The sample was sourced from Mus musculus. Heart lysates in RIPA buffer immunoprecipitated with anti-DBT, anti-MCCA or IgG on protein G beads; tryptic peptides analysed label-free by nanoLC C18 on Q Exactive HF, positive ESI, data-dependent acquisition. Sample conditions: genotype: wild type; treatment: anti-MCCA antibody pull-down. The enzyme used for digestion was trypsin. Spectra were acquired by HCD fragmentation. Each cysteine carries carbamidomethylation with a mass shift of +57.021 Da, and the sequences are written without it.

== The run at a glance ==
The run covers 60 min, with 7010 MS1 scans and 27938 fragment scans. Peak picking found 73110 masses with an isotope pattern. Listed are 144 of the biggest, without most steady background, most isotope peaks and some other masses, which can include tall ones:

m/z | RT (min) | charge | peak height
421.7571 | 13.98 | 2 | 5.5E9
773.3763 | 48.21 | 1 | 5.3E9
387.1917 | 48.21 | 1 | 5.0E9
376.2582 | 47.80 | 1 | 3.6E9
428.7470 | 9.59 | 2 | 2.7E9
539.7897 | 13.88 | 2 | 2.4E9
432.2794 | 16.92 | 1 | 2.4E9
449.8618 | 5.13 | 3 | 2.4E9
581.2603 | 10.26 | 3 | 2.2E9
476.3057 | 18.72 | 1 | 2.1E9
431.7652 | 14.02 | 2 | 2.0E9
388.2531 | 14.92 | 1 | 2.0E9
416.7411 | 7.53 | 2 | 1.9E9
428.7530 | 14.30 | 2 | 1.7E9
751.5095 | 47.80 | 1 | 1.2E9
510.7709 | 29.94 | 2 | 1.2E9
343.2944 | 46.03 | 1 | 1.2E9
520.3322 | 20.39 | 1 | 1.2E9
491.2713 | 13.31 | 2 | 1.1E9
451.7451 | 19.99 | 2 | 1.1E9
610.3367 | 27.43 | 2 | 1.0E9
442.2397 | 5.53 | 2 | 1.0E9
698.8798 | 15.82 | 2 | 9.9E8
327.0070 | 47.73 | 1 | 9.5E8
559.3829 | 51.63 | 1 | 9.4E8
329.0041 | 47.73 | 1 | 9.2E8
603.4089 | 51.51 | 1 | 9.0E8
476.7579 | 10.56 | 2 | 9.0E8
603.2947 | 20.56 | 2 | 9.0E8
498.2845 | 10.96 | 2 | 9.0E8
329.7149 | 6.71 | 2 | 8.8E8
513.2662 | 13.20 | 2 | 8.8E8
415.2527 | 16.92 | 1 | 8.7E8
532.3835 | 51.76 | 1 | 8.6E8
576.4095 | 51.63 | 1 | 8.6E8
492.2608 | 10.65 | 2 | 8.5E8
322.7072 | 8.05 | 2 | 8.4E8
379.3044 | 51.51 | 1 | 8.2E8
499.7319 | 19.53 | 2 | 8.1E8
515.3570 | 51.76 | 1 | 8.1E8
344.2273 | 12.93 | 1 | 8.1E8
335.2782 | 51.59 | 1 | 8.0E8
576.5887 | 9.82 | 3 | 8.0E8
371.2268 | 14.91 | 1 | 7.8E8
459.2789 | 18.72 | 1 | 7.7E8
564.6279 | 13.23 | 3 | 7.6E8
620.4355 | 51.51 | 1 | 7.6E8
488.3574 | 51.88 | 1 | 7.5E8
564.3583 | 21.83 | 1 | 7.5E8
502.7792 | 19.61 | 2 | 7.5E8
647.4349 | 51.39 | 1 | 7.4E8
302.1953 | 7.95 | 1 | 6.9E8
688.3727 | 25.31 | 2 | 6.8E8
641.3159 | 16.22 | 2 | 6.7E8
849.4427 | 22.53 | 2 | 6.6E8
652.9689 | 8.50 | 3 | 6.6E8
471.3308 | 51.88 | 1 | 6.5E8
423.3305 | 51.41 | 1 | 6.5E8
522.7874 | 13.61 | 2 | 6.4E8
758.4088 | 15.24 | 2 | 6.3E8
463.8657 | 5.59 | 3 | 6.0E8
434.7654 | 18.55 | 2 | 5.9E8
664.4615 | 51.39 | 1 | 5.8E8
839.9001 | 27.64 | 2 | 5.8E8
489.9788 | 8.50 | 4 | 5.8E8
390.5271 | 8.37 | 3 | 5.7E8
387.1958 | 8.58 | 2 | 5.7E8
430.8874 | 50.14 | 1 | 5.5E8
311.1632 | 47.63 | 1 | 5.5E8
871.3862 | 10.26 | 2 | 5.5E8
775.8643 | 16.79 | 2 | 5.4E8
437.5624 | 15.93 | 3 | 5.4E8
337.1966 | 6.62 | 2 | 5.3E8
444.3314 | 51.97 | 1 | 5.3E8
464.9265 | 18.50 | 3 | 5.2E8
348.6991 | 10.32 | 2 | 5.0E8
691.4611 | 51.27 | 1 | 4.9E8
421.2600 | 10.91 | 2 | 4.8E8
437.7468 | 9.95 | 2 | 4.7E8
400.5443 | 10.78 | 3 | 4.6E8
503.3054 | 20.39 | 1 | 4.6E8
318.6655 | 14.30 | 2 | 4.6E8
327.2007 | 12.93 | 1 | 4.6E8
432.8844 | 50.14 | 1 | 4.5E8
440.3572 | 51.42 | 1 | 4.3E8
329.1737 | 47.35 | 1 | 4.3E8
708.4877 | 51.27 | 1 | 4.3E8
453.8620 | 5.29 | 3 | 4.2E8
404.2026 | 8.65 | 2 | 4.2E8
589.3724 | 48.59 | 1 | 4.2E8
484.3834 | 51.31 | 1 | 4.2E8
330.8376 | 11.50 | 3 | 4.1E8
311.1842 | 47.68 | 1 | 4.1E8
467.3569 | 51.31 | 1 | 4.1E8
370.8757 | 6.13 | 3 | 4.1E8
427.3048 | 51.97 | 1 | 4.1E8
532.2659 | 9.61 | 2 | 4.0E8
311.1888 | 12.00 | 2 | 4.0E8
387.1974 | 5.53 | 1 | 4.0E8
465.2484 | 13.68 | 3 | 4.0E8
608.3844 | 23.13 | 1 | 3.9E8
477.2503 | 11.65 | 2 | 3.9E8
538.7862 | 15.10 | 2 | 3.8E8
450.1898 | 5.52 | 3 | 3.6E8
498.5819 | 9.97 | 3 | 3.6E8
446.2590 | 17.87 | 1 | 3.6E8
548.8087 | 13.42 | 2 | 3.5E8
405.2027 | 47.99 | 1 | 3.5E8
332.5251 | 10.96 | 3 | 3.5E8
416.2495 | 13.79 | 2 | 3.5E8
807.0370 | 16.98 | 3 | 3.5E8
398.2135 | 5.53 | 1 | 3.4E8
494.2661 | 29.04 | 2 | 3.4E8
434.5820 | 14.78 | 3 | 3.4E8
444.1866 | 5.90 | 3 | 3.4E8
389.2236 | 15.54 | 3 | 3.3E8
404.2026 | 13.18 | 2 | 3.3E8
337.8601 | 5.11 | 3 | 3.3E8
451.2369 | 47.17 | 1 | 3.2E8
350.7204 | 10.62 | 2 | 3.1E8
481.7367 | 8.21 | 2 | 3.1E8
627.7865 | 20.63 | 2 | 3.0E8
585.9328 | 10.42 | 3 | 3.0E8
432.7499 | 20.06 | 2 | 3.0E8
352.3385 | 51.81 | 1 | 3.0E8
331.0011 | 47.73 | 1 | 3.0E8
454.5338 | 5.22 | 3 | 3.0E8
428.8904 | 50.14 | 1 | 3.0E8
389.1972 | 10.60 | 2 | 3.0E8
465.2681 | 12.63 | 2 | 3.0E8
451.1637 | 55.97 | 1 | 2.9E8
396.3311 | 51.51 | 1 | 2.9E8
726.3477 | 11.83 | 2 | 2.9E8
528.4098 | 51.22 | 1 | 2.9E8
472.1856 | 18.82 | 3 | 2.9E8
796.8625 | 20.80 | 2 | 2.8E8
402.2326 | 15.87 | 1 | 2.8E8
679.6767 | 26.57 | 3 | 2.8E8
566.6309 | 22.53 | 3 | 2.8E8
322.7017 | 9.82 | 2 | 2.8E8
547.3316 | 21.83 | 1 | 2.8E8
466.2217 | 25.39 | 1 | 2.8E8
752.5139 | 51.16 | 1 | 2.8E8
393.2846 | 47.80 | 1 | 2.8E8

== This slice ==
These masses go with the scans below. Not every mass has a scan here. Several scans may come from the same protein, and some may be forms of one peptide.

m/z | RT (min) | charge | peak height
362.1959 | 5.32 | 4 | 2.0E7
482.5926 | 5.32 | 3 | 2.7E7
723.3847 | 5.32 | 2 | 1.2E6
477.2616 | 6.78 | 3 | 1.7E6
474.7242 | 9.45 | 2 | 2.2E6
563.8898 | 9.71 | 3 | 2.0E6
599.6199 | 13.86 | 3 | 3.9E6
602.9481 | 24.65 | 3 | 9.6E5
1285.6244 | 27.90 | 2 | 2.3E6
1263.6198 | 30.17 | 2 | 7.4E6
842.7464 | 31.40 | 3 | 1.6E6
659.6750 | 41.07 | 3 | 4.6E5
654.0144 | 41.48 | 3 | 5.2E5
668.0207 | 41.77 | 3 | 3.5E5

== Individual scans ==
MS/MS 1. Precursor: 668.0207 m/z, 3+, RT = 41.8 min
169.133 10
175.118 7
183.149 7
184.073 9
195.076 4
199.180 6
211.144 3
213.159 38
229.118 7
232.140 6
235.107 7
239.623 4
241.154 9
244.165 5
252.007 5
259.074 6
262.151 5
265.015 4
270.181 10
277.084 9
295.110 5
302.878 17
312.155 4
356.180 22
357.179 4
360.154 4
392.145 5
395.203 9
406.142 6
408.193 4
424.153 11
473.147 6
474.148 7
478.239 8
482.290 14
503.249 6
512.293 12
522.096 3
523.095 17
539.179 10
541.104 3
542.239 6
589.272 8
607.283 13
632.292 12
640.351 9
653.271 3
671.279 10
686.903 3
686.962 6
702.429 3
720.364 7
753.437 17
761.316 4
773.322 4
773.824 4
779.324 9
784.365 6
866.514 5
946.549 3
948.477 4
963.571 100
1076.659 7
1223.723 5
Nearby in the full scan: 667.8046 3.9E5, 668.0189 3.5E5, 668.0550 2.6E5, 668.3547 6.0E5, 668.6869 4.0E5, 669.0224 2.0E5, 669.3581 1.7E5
Fragment matches:
175.118  y1 +R
262.151  y2 +S
512.293  y4 +HI
640.351  y5 +Q
753.437  y6 +L
866.514  y7 +I
963.571  y8 +P
482.290  y8++
1076.659  y9 +L
1223.723  y10 +F
241.154  b2 +[+26.0157]-TL
356.180  b3 +D
503.249  b4 +F
632.292  b5 +E
779.324  b6 +M[+15.9949]
946.549  y8-NH3
761.316  b6-H2O
213.159  a2
183.149  LP-CO internal
211.144  LP internal
229.118  LD internal
259.074  EM[+15.9949]-H2O internal
277.084  EM[+15.9949] internal
295.110  M[+15.9949]F internal
392.145  DFE internal
406.142  FEM[+15.9949]-H2O internal
408.193  M[+15.9949]FL internal
424.153  FEM[+15.9949] internal
539.179  DFEM[+15.9949] internal
702.429  PILQHI internal
Interpretation: [+26.0157]-TLDFEM[+15.9949]FLPILQHISR (90%)
Protein: Myosin light chain 4 (Myl4, P09541)

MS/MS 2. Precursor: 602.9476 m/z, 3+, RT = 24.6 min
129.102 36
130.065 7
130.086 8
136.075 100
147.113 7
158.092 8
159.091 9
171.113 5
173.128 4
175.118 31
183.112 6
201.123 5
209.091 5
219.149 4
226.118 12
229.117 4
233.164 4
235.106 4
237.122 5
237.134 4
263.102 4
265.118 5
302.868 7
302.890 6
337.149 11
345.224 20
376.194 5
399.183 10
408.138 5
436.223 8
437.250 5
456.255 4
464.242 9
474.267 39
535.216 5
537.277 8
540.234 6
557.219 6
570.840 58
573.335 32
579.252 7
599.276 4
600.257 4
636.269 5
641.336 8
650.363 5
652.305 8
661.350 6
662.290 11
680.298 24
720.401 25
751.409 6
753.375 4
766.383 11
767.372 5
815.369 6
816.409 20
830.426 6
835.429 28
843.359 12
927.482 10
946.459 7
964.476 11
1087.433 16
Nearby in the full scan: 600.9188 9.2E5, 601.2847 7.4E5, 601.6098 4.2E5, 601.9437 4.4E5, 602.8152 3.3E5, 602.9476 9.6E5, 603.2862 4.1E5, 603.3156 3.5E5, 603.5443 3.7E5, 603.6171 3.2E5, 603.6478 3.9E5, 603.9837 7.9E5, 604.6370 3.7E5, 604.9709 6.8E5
Fragment matches:
175.118  y1 +R
345.224  y3 +GL
474.267  y4 +E
573.335  y5 +V
720.401  y6 +F
835.429  y7 +D
964.476  y8 +E
579.252  b5
680.298  b6 +T
843.359  b7 +Y
1087.433  b9 +ED
158.092  y1-NH3
456.255  y4-H2O
946.459  y8-H2O
226.118  b2-NH3
662.290  b6-H2O
535.216  b9-H2O++
652.305  a6
815.369  a7
171.113  GL internal
201.123  VE-CO internal
229.117  VE internal
235.106  DF-CO internal
237.122  TY-CO internal
263.102  DF internal
265.118  TY internal
408.138  YED internal
136.075  Imm-Y
Interpretation: NKEQGTYEDFVEGLR plus a sodium ion in place of a proton (+21.982 Da), site not determined (90%)
Protein: Myosin light chain 4 (Myl4, P09541)

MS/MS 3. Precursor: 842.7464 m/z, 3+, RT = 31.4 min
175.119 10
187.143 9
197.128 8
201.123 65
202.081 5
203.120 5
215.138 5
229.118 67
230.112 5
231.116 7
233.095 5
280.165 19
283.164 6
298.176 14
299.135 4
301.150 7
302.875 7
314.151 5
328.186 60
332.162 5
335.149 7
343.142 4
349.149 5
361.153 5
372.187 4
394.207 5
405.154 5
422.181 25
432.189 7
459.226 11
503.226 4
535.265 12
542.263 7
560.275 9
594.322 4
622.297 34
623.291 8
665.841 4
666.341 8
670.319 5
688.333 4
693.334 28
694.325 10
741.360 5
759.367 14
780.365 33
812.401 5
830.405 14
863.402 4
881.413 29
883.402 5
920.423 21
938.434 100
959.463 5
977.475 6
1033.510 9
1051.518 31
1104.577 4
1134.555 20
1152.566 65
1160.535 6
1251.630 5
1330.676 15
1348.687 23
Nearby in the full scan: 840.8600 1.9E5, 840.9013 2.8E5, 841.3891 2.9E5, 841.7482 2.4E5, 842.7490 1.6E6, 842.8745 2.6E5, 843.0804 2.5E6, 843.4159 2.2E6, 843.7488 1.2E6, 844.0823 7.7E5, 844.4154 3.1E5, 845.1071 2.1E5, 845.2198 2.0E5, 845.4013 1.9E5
Fragment matches:
175.119  y1 +R
335.149  y2 +C
422.181  y3 +S
535.265  y4 +I
622.297  y5 +S
693.334  y6 +A
780.365  y7 +S
881.413  y8 +T
938.434  y9 +G
1051.518  y10 +L
1152.566  y11 +T
1251.630  y12 +V
1348.687  y13 +P
229.118  b2 +DI
328.186  b3 +V
459.226  b4 +M
560.275  b5 +T
688.333  b6 +Q
759.367  b7 +A
830.405  b8 +A
977.475  b9 +F
405.154  y3-NH3
863.402  y8-H2O
920.423  y9-H2O
1033.510  y10-H2O
1134.555  y11-H2O
1330.676  y13-H2O
665.841  y13-H2O++
542.263  b5-H2O
670.319  b6-H2O
741.360  b7-H2O
812.401  b8-H2O
959.463  b9-H2O
1160.535  b11-H2O
201.123  a2
187.143  TL-CO internal
197.128  PV internal
202.081  SN internal
203.120  VM-CO internal
215.138  TL internal
230.112  TQ internal
231.116  VM internal
233.095  MT internal
280.165  PVT-H2O internal
298.176  PVT internal
299.135  SNP internal
301.150  TQA internal
314.151  VMT-H2O internal
332.162  VMT internal
343.142  MTQ-H2O internal
349.149  FSN internal
361.153  MTQ internal
372.187  TQAA internal
432.189  MTQA internal
Interpretation: DIVMTQAAFSNPVTLGTSASISCR (75%)
Protein: a variant or close relative of Ig kappa chain V-II region 17S29.1 (P03976), if the peptide is right

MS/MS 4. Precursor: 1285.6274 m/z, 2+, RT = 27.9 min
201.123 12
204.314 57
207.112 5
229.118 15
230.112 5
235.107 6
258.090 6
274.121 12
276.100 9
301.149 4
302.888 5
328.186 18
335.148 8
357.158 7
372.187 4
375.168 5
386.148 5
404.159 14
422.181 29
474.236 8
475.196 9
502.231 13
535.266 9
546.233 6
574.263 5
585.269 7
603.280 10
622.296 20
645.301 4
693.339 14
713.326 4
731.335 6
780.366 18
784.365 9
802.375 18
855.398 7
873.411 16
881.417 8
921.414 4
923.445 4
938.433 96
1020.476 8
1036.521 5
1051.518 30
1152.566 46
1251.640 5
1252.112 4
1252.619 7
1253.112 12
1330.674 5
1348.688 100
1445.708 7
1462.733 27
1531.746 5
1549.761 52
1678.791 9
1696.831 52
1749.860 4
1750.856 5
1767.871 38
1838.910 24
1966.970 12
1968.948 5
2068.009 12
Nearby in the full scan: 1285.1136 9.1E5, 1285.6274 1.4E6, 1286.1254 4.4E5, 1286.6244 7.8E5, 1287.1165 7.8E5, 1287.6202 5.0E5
Fragment matches:
335.148  y2 +CR
422.181  y3 +S
535.266  y4 +I
622.296  y5 +S
693.339  y6 +A
780.366  y7 +S
881.417  y8 +T
938.433  y9 +G
1051.518  y10 +L
1152.566  y11 +T
1251.640  y12 +V
1348.688  y13 +P
1462.733  y14 +N
1549.761  y15 +S
1696.831  y16 +F
229.118  b2 +DI
328.186  b3 +V
921.414  y9-NH3
1330.674  y13-H2O
1445.708  y14-NH3
1531.746  y15-H2O
201.123  a2
207.112  FS-CO internal
230.112  TQ internal
235.107  FS internal
301.149  TQA internal
Interpretation: DIVM[+15.9949]TQAVFSNPVTLGTSASISCR (90%)
Protein: Ig kappa chain V-II region 17S29.1 (P03976)

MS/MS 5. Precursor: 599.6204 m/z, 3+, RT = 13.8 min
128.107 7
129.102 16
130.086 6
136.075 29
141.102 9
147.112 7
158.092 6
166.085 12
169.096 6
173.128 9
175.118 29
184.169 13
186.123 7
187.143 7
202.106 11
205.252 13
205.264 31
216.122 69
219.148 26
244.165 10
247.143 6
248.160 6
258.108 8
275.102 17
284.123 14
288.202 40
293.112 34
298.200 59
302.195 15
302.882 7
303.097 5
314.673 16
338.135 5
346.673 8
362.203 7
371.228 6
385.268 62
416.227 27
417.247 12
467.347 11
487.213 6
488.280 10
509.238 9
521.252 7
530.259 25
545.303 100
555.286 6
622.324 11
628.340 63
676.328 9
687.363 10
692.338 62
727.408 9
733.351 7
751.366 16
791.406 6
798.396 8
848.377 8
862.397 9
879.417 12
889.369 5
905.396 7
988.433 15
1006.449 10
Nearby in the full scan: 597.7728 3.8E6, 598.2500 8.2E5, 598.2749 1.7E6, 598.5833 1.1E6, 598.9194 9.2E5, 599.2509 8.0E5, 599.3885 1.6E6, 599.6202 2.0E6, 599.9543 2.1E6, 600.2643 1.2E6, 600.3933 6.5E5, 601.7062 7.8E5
Fragment matches:
175.118  y1 +R
288.202  y2 +L
417.247  y3 +E
488.280  y4 +A
545.303  y5 +G
692.338  y6 +M[+15.9949]
346.673  y6++
791.406  y7 +V
247.143  b2 +VF
848.377  b7
905.396  b8 +G
1006.449  b9 +T
158.092  y1-NH3
628.340  y6-CH4SO
314.673  y6-CH4SO++
727.408  y7-CH4SO
988.433  b9-H2O
219.148  a2
258.108  GAE internal
487.213  K[+27.9949]ESN internal
Interpretation: VFDK[+27.9949]ESNGTVM[+15.9949]GAELR (55%); or VFDKES[+27.9949]NGTVM[+15.9949]GAELR (20%); or [+27.9949]-VFDKESNGTVM[+15.9949]GAELR (5%)
The site of the modification is ambiguous.
Protein: Myosin light chain 4 (Myl4, P09541)

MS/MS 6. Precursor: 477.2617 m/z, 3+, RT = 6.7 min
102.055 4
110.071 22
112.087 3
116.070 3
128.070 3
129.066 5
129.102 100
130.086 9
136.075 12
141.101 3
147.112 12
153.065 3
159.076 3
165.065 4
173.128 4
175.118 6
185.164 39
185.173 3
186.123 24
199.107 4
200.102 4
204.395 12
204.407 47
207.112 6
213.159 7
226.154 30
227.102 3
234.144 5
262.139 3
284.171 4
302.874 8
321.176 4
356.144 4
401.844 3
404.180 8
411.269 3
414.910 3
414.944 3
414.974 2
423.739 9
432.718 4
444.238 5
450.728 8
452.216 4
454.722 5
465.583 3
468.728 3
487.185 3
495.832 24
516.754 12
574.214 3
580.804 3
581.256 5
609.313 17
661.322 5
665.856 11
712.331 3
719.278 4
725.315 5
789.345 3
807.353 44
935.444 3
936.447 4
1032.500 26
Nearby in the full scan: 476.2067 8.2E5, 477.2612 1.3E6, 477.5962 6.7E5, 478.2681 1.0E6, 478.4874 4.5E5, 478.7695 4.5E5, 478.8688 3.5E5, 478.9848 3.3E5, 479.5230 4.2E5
Fragment matches:
147.112  y1 +K
234.144  y2 +S
321.176  y3 +S
452.216  y4 +M
581.256  y5 +E
807.353  y7 +PE
404.180  y7++
935.444  y8 +K
1032.500  y9 +P
516.754  y9++
580.804  y10++ +K
609.313  y11++ +G
665.856  y12++ +L
444.238  y12+++
213.159  b2 +VL
129.102  y1-H2O
130.086  y1-NH3
789.345  y7-H2O
185.164  a2
356.144  PEE internal
411.269  GKPK internal
487.185  PEEM internal
574.214  PEEMS internal
712.331  PKPEEM internal
102.055  Imm-E
936.447  y8 isotope
Interpretation: VLGKPKPEEMSSK (99%)
Protein: Myosin light chain 4 (Myl4, P09541)

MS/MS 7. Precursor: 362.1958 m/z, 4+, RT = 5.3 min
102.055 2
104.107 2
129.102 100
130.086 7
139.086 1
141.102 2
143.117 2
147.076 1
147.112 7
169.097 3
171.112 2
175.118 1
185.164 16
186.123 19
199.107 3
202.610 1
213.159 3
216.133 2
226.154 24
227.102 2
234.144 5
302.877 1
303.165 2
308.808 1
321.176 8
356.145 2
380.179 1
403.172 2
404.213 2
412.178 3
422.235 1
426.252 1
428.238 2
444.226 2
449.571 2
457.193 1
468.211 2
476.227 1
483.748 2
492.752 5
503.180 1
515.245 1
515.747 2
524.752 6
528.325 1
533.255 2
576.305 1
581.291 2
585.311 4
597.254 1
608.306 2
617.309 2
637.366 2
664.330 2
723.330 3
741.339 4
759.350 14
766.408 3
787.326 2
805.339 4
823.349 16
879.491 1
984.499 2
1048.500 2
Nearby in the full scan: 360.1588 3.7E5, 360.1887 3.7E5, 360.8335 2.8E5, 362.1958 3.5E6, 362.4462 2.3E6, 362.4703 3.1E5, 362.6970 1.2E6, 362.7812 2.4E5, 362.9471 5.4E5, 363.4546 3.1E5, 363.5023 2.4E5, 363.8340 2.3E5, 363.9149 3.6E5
Against scan 6, the neutral mass is about 15.99 Da heavier. Shared peaks include that scan's b2, y1, y2 and y3. Shifted by that mass, divided by the ion's charge: that scan's y4 to 468.211, y5 to 597.254, y7 to 823.349, y7++ to 412.178, y9 to 1048.500.
Fragment matches:
147.112  y1 +K
234.144  y2 +S
321.176  y3 +S
468.211  y4 +M[+15.9949]
597.254  y5 +E
823.349  y7 +PE
412.178  y7++
476.227  y8++ +K
1048.500  y9 +P
524.752  y9++
617.309  y11++ +GK
449.571  y12+++ +L
213.159  b2 +VL
129.102  y1-H2O
130.086  y1-NH3
216.133  y2-H2O
303.165  y3-H2O
404.213  y4-CH4SO
533.255  y5-CH4SO
759.350  y7-CH4SO
805.339  y7-H2O
380.179  y7-CH4SO++
403.172  y7-H2O++
444.226  y8-CH4SO++
984.499  y9-CH4SO
492.752  y9-CH4SO++
515.747  y9-H2O++
585.311  y11-CH4SO++
608.306  y11-H2O++
185.164  a2
356.145  PEE internal
503.180  PEEM[+15.9949] internal
581.291  PKPEE internal
102.055  Imm-E
Interpretation: VLGKPKPEEM[+15.9949]SSK (99%)
Protein: Myosin light chain 4 (Myl4, P09541)

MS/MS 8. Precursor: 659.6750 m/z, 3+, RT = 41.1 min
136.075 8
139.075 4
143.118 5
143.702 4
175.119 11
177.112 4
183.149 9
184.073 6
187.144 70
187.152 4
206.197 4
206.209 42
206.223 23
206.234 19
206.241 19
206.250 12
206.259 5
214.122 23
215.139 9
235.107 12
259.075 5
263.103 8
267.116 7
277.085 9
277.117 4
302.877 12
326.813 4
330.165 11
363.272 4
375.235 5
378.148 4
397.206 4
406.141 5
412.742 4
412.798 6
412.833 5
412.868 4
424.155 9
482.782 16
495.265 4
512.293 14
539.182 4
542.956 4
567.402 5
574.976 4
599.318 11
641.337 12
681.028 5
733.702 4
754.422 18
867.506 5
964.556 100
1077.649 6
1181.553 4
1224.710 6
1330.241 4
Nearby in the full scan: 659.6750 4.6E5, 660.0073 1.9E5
Fragment matches:
175.119  y1 +R
375.235  y3 +IS
512.293  y4 +H
641.337  y5 +Q[+0.9840]
754.422  y6 +L
867.506  y7 +I
964.556  y8 +P
482.782  y8++
1077.649  y9 +L
1224.710  y10 +F
215.139  b2 +TL
330.165  b3 +D
495.265  y4-NH3
187.144  a2
235.107  DF-CO internal
259.075  EM[+15.9949]-H2O internal
263.103  DF internal
277.085  EM[+15.9949] internal
277.117  FE internal
406.141  FEM[+15.9949]-H2O internal
424.155  FEM[+15.9949] internal
539.182  DFEM[+15.9949] internal
Interpretation: TLDFEM[+15.9949]FLPILQ[+0.9840]HISR (99%)
Protein: Myosin light chain 4 (Myl4, P09541)

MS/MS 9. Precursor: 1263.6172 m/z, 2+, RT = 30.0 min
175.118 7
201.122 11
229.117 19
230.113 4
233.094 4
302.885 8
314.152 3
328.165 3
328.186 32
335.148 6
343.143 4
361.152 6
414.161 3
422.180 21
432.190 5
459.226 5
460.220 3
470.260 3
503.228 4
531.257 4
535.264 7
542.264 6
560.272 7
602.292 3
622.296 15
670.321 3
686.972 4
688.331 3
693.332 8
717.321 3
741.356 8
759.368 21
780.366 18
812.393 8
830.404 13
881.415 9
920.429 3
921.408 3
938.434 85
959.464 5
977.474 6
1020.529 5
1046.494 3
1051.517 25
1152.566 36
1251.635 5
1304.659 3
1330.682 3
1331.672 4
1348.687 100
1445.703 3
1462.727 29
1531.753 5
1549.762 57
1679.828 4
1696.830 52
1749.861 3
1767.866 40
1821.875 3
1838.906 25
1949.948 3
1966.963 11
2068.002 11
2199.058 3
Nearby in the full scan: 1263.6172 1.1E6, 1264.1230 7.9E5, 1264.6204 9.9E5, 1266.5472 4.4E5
Fragment matches:
175.118  y1 +R
335.148  y2 +C
422.180  y3 +S
535.264  y4 +I
622.296  y5 +S
693.332  y6 +A
780.366  y7 +S
881.415  y8 +T
938.434  y9 +G
1051.517  y10 +L
1152.566  y11 +T
1251.635  y12 +V
1348.687  y13 +P
1462.727  y14 +N
1549.762  y15 +S
1696.830  y16 +F
1767.866  y17 +A
1838.906  y18 +A
1966.963  y19 +Q
2068.002  y20 +T
2199.058  y21 +M
229.117  b2 +DI
328.186  b3 +V
459.226  b4 +M
560.272  b5 +T
688.331  b6 +Q
759.368  b7 +A
830.404  b8 +A
977.474  b9 +F
920.429  y9-H2O
921.408  y9-NH3
1330.682  y13-H2O
1445.703  y14-NH3
1531.753  y15-H2O
1749.861  y17-H2O
1821.875  y18-NH3
1949.948  y19-NH3
542.264  b5-H2O
670.321  b6-H2O
741.356  b7-H2O
812.393  b8-H2O
959.464  b9-H2O
1046.494  b10-H2O
201.122  a2
230.113  TQ internal
233.094  MT internal
343.143  MTQ-H2O internal
361.152  MTQ internal
432.190  MTQA internal
460.220  VMTQ internal
Interpretation: DIVMTQAAFSNPVTLGTSASISCR (75%)
Protein: a variant or close relative of Ig kappa chain V-II region 17S29.1 (P03976), if the peptide is right

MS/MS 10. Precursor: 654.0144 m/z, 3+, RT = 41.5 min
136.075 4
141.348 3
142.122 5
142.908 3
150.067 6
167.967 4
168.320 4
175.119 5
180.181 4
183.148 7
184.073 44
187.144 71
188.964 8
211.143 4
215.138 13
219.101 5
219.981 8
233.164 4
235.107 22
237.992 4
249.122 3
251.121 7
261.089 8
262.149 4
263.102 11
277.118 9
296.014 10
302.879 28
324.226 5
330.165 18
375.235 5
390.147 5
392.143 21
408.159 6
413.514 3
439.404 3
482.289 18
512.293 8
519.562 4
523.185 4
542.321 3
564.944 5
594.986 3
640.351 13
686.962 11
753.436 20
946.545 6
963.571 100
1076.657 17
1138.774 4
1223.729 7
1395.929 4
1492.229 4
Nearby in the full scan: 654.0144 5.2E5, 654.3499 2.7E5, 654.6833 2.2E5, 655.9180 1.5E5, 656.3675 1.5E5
Compared with scan 8, this peptide measures about 16.98 Da lighter. The peaks in common include scan 8's b2, b3, y1, y3 and y4.
Fragment matches:
175.119  y1 +R
262.149  y2 +S
375.235  y3 +I
512.293  y4 +H
640.351  y5 +Q
753.436  y6 +L
963.571  y8 +PI
482.289  y8++
1076.657  y9 +L
1223.729  y10 +F
215.138  b2 +TL
330.165  b3 +D
946.545  y8-NH3
187.144  a2
183.148  LP-CO internal
211.143  LP internal
235.107  DF-CO internal
249.122  FE-CO internal
261.089  EM internal
263.102  DF internal
277.118  FE internal
324.226  LPI internal
390.147  FEM-H2O internal
392.143  DFE internal
408.159  FEM internal
523.185  DFEM internal
Interpretation: TLDFEMFLPILQHISR (99%)
Protein: Myosin light chain 4 (Myl4, P09541)

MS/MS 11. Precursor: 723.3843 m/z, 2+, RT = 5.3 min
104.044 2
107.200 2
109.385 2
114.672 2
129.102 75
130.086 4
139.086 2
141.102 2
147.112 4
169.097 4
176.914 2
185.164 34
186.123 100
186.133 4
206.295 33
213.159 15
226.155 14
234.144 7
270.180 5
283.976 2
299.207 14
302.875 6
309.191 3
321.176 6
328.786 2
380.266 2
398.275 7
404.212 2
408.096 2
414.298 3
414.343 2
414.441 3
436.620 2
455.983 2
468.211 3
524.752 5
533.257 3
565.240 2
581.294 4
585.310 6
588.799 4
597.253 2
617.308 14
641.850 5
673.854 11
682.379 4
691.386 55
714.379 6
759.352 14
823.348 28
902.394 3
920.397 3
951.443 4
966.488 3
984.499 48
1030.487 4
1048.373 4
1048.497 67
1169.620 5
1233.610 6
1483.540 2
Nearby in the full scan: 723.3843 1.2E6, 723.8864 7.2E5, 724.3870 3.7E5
Same neutral mass as scan 7, at another charge and at about the same time. Shared peaks include that scan's y2, y3, y4, y5, y7, y9, y9++ and y11++.
Fragment matches:
147.112  y1 +K
234.144  y2 +S
321.176  y3 +S
468.211  y4 +M[+15.9949]
597.253  y5 +E
823.348  y7 +PE
951.443  y8 +K
1048.497  y9 +P
524.752  y9++
588.799  y10++ +K
1233.610  y11 +G
617.308  y11++
673.854  y12++ +L
213.159  b2 +VL
270.180  b3 +G
398.275  b4 +K
129.102  y1-H2O
130.086  y1-NH3
404.212  y4-CH4SO
533.257  y5-CH4SO
759.352  y7-CH4SO
984.499  y9-CH4SO
1030.487  y9-H2O
1169.620  y11-CH4SO
585.310  y11-CH4SO++
641.850  y12-CH4SO++
380.266  b4-H2O
185.164  a2
691.386  precursor-CH4SO++
714.379  precursor-H2O++
299.207  LGK internal
581.294  PKPEE internal
Interpretation: VLGKPKPEEM[+15.9949]SSK (99%)
Protein: Myosin light chain 4 (Myl4, P09541)

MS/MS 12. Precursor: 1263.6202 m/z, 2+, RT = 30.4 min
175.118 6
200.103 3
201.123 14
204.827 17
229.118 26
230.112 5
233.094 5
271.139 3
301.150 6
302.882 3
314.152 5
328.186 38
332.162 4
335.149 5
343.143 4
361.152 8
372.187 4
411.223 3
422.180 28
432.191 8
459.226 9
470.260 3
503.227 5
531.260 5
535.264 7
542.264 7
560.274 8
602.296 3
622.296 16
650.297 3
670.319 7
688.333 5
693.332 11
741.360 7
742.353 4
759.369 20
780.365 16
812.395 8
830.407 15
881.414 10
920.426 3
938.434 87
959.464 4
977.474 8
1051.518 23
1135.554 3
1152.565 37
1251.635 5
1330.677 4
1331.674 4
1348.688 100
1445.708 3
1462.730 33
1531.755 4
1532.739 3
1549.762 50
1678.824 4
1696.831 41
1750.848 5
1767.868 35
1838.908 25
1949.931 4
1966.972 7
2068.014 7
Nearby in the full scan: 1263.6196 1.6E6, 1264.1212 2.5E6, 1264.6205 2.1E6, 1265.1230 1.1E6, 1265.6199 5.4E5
Fragment matches:
175.118  y1 +R
335.149  y2 +C
422.180  y3 +S
535.264  y4 +I
622.296  y5 +S
693.332  y6 +A
780.365  y7 +S
881.414  y8 +T
938.434  y9 +G
1051.518  y10 +L
1152.565  y11 +T
1251.635  y12 +V
1348.688  y13 +P
1462.730  y14 +N
1549.762  y15 +S
1696.831  y16 +F
1767.868  y17 +A
1838.908  y18 +A
1966.972  y19 +Q
2068.014  y20 +T
229.118  b2 +DI
328.186  b3 +V
459.226  b4 +M
560.274  b5 +T
688.333  b6 +Q
759.369  b7 +A
830.407  b8 +A
977.474  b9 +F
920.426  y9-H2O
1330.677  y13-H2O
1445.708  y14-NH3
1531.755  y15-H2O
1532.739  y15-NH3
1678.824  y16-H2O
1750.848  y17-NH3
1949.931  y19-NH3
542.264  b5-H2O
670.319  b6-H2O
741.360  b7-H2O
812.395  b8-H2O
959.464  b9-H2O
201.123  a2
200.103  QA internal
230.112  TQ internal
233.094  MT internal
271.139  QAA internal
301.150  TQA internal
314.152  VMT-H2O internal
332.162  VMT internal
343.143  MTQ-H2O internal
361.152  MTQ internal
372.187  TQAA internal
432.191  MTQA internal
1331.674  y13-H2O isotope
Interpretation: DIVMTQAAFSNPVTLGTSASISCR (75%)
Protein: a variant or close relative of Ig kappa chain V-II region 17S29.1 (P03976), if the peptide is right

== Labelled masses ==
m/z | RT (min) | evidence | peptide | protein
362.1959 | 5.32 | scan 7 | VLGKPKPEEM[+15.9949]SSK | Myl4
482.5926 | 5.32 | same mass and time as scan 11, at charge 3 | VLGKPKPEEM[+15.9949]SSK | Myl4
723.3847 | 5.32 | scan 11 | VLGKPKPEEM[+15.9949]SSK | Myl4
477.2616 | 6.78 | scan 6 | VLGKPKPEEMSSK | Myl4
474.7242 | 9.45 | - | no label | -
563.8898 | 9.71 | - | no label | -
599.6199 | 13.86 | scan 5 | VFDK[+27.9949]ESNGTVM[+15.9949]GAELR (site uncertain) | Myl4
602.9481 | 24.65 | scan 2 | NKEQGTYEDFVEGLR with a sodium ion in place of a proton (+21.982 Da); the site is not settled | Myl4
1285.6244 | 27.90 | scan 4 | DIVM[+15.9949]TQAVFSNPVTLGTSASISCR | Ig kappa chain V-II region 17S29.1 (P03976)
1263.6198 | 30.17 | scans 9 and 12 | DIVMTQAAFSNPVTLGTSASISCR (uncertain) | a variant or close relative of Ig kappa chain V-II region 17S29.1 (P03976), if the peptide is right
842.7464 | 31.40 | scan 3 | DIVMTQAAFSNPVTLGTSASISCR (uncertain) | a variant or close relative of Ig kappa chain V-II region 17S29.1 (P03976), if the peptide is right
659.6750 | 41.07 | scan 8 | TLDFEM[+15.9949]FLPILQ[+0.9840]HISR | Myl4
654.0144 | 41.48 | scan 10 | TLDFEMFLPILQHISR | Myl4
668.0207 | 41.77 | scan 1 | [+26.0157]-TLDFEM[+15.9949]FLPILQHISR | Myl4

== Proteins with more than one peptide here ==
- Scans 1, 2, 5, 6, 7, 8, 10 and 11: 4 peptides of Myosin light chain 4 (Myl4, P09541). These scans cover residues 93-152 of its 193 residues.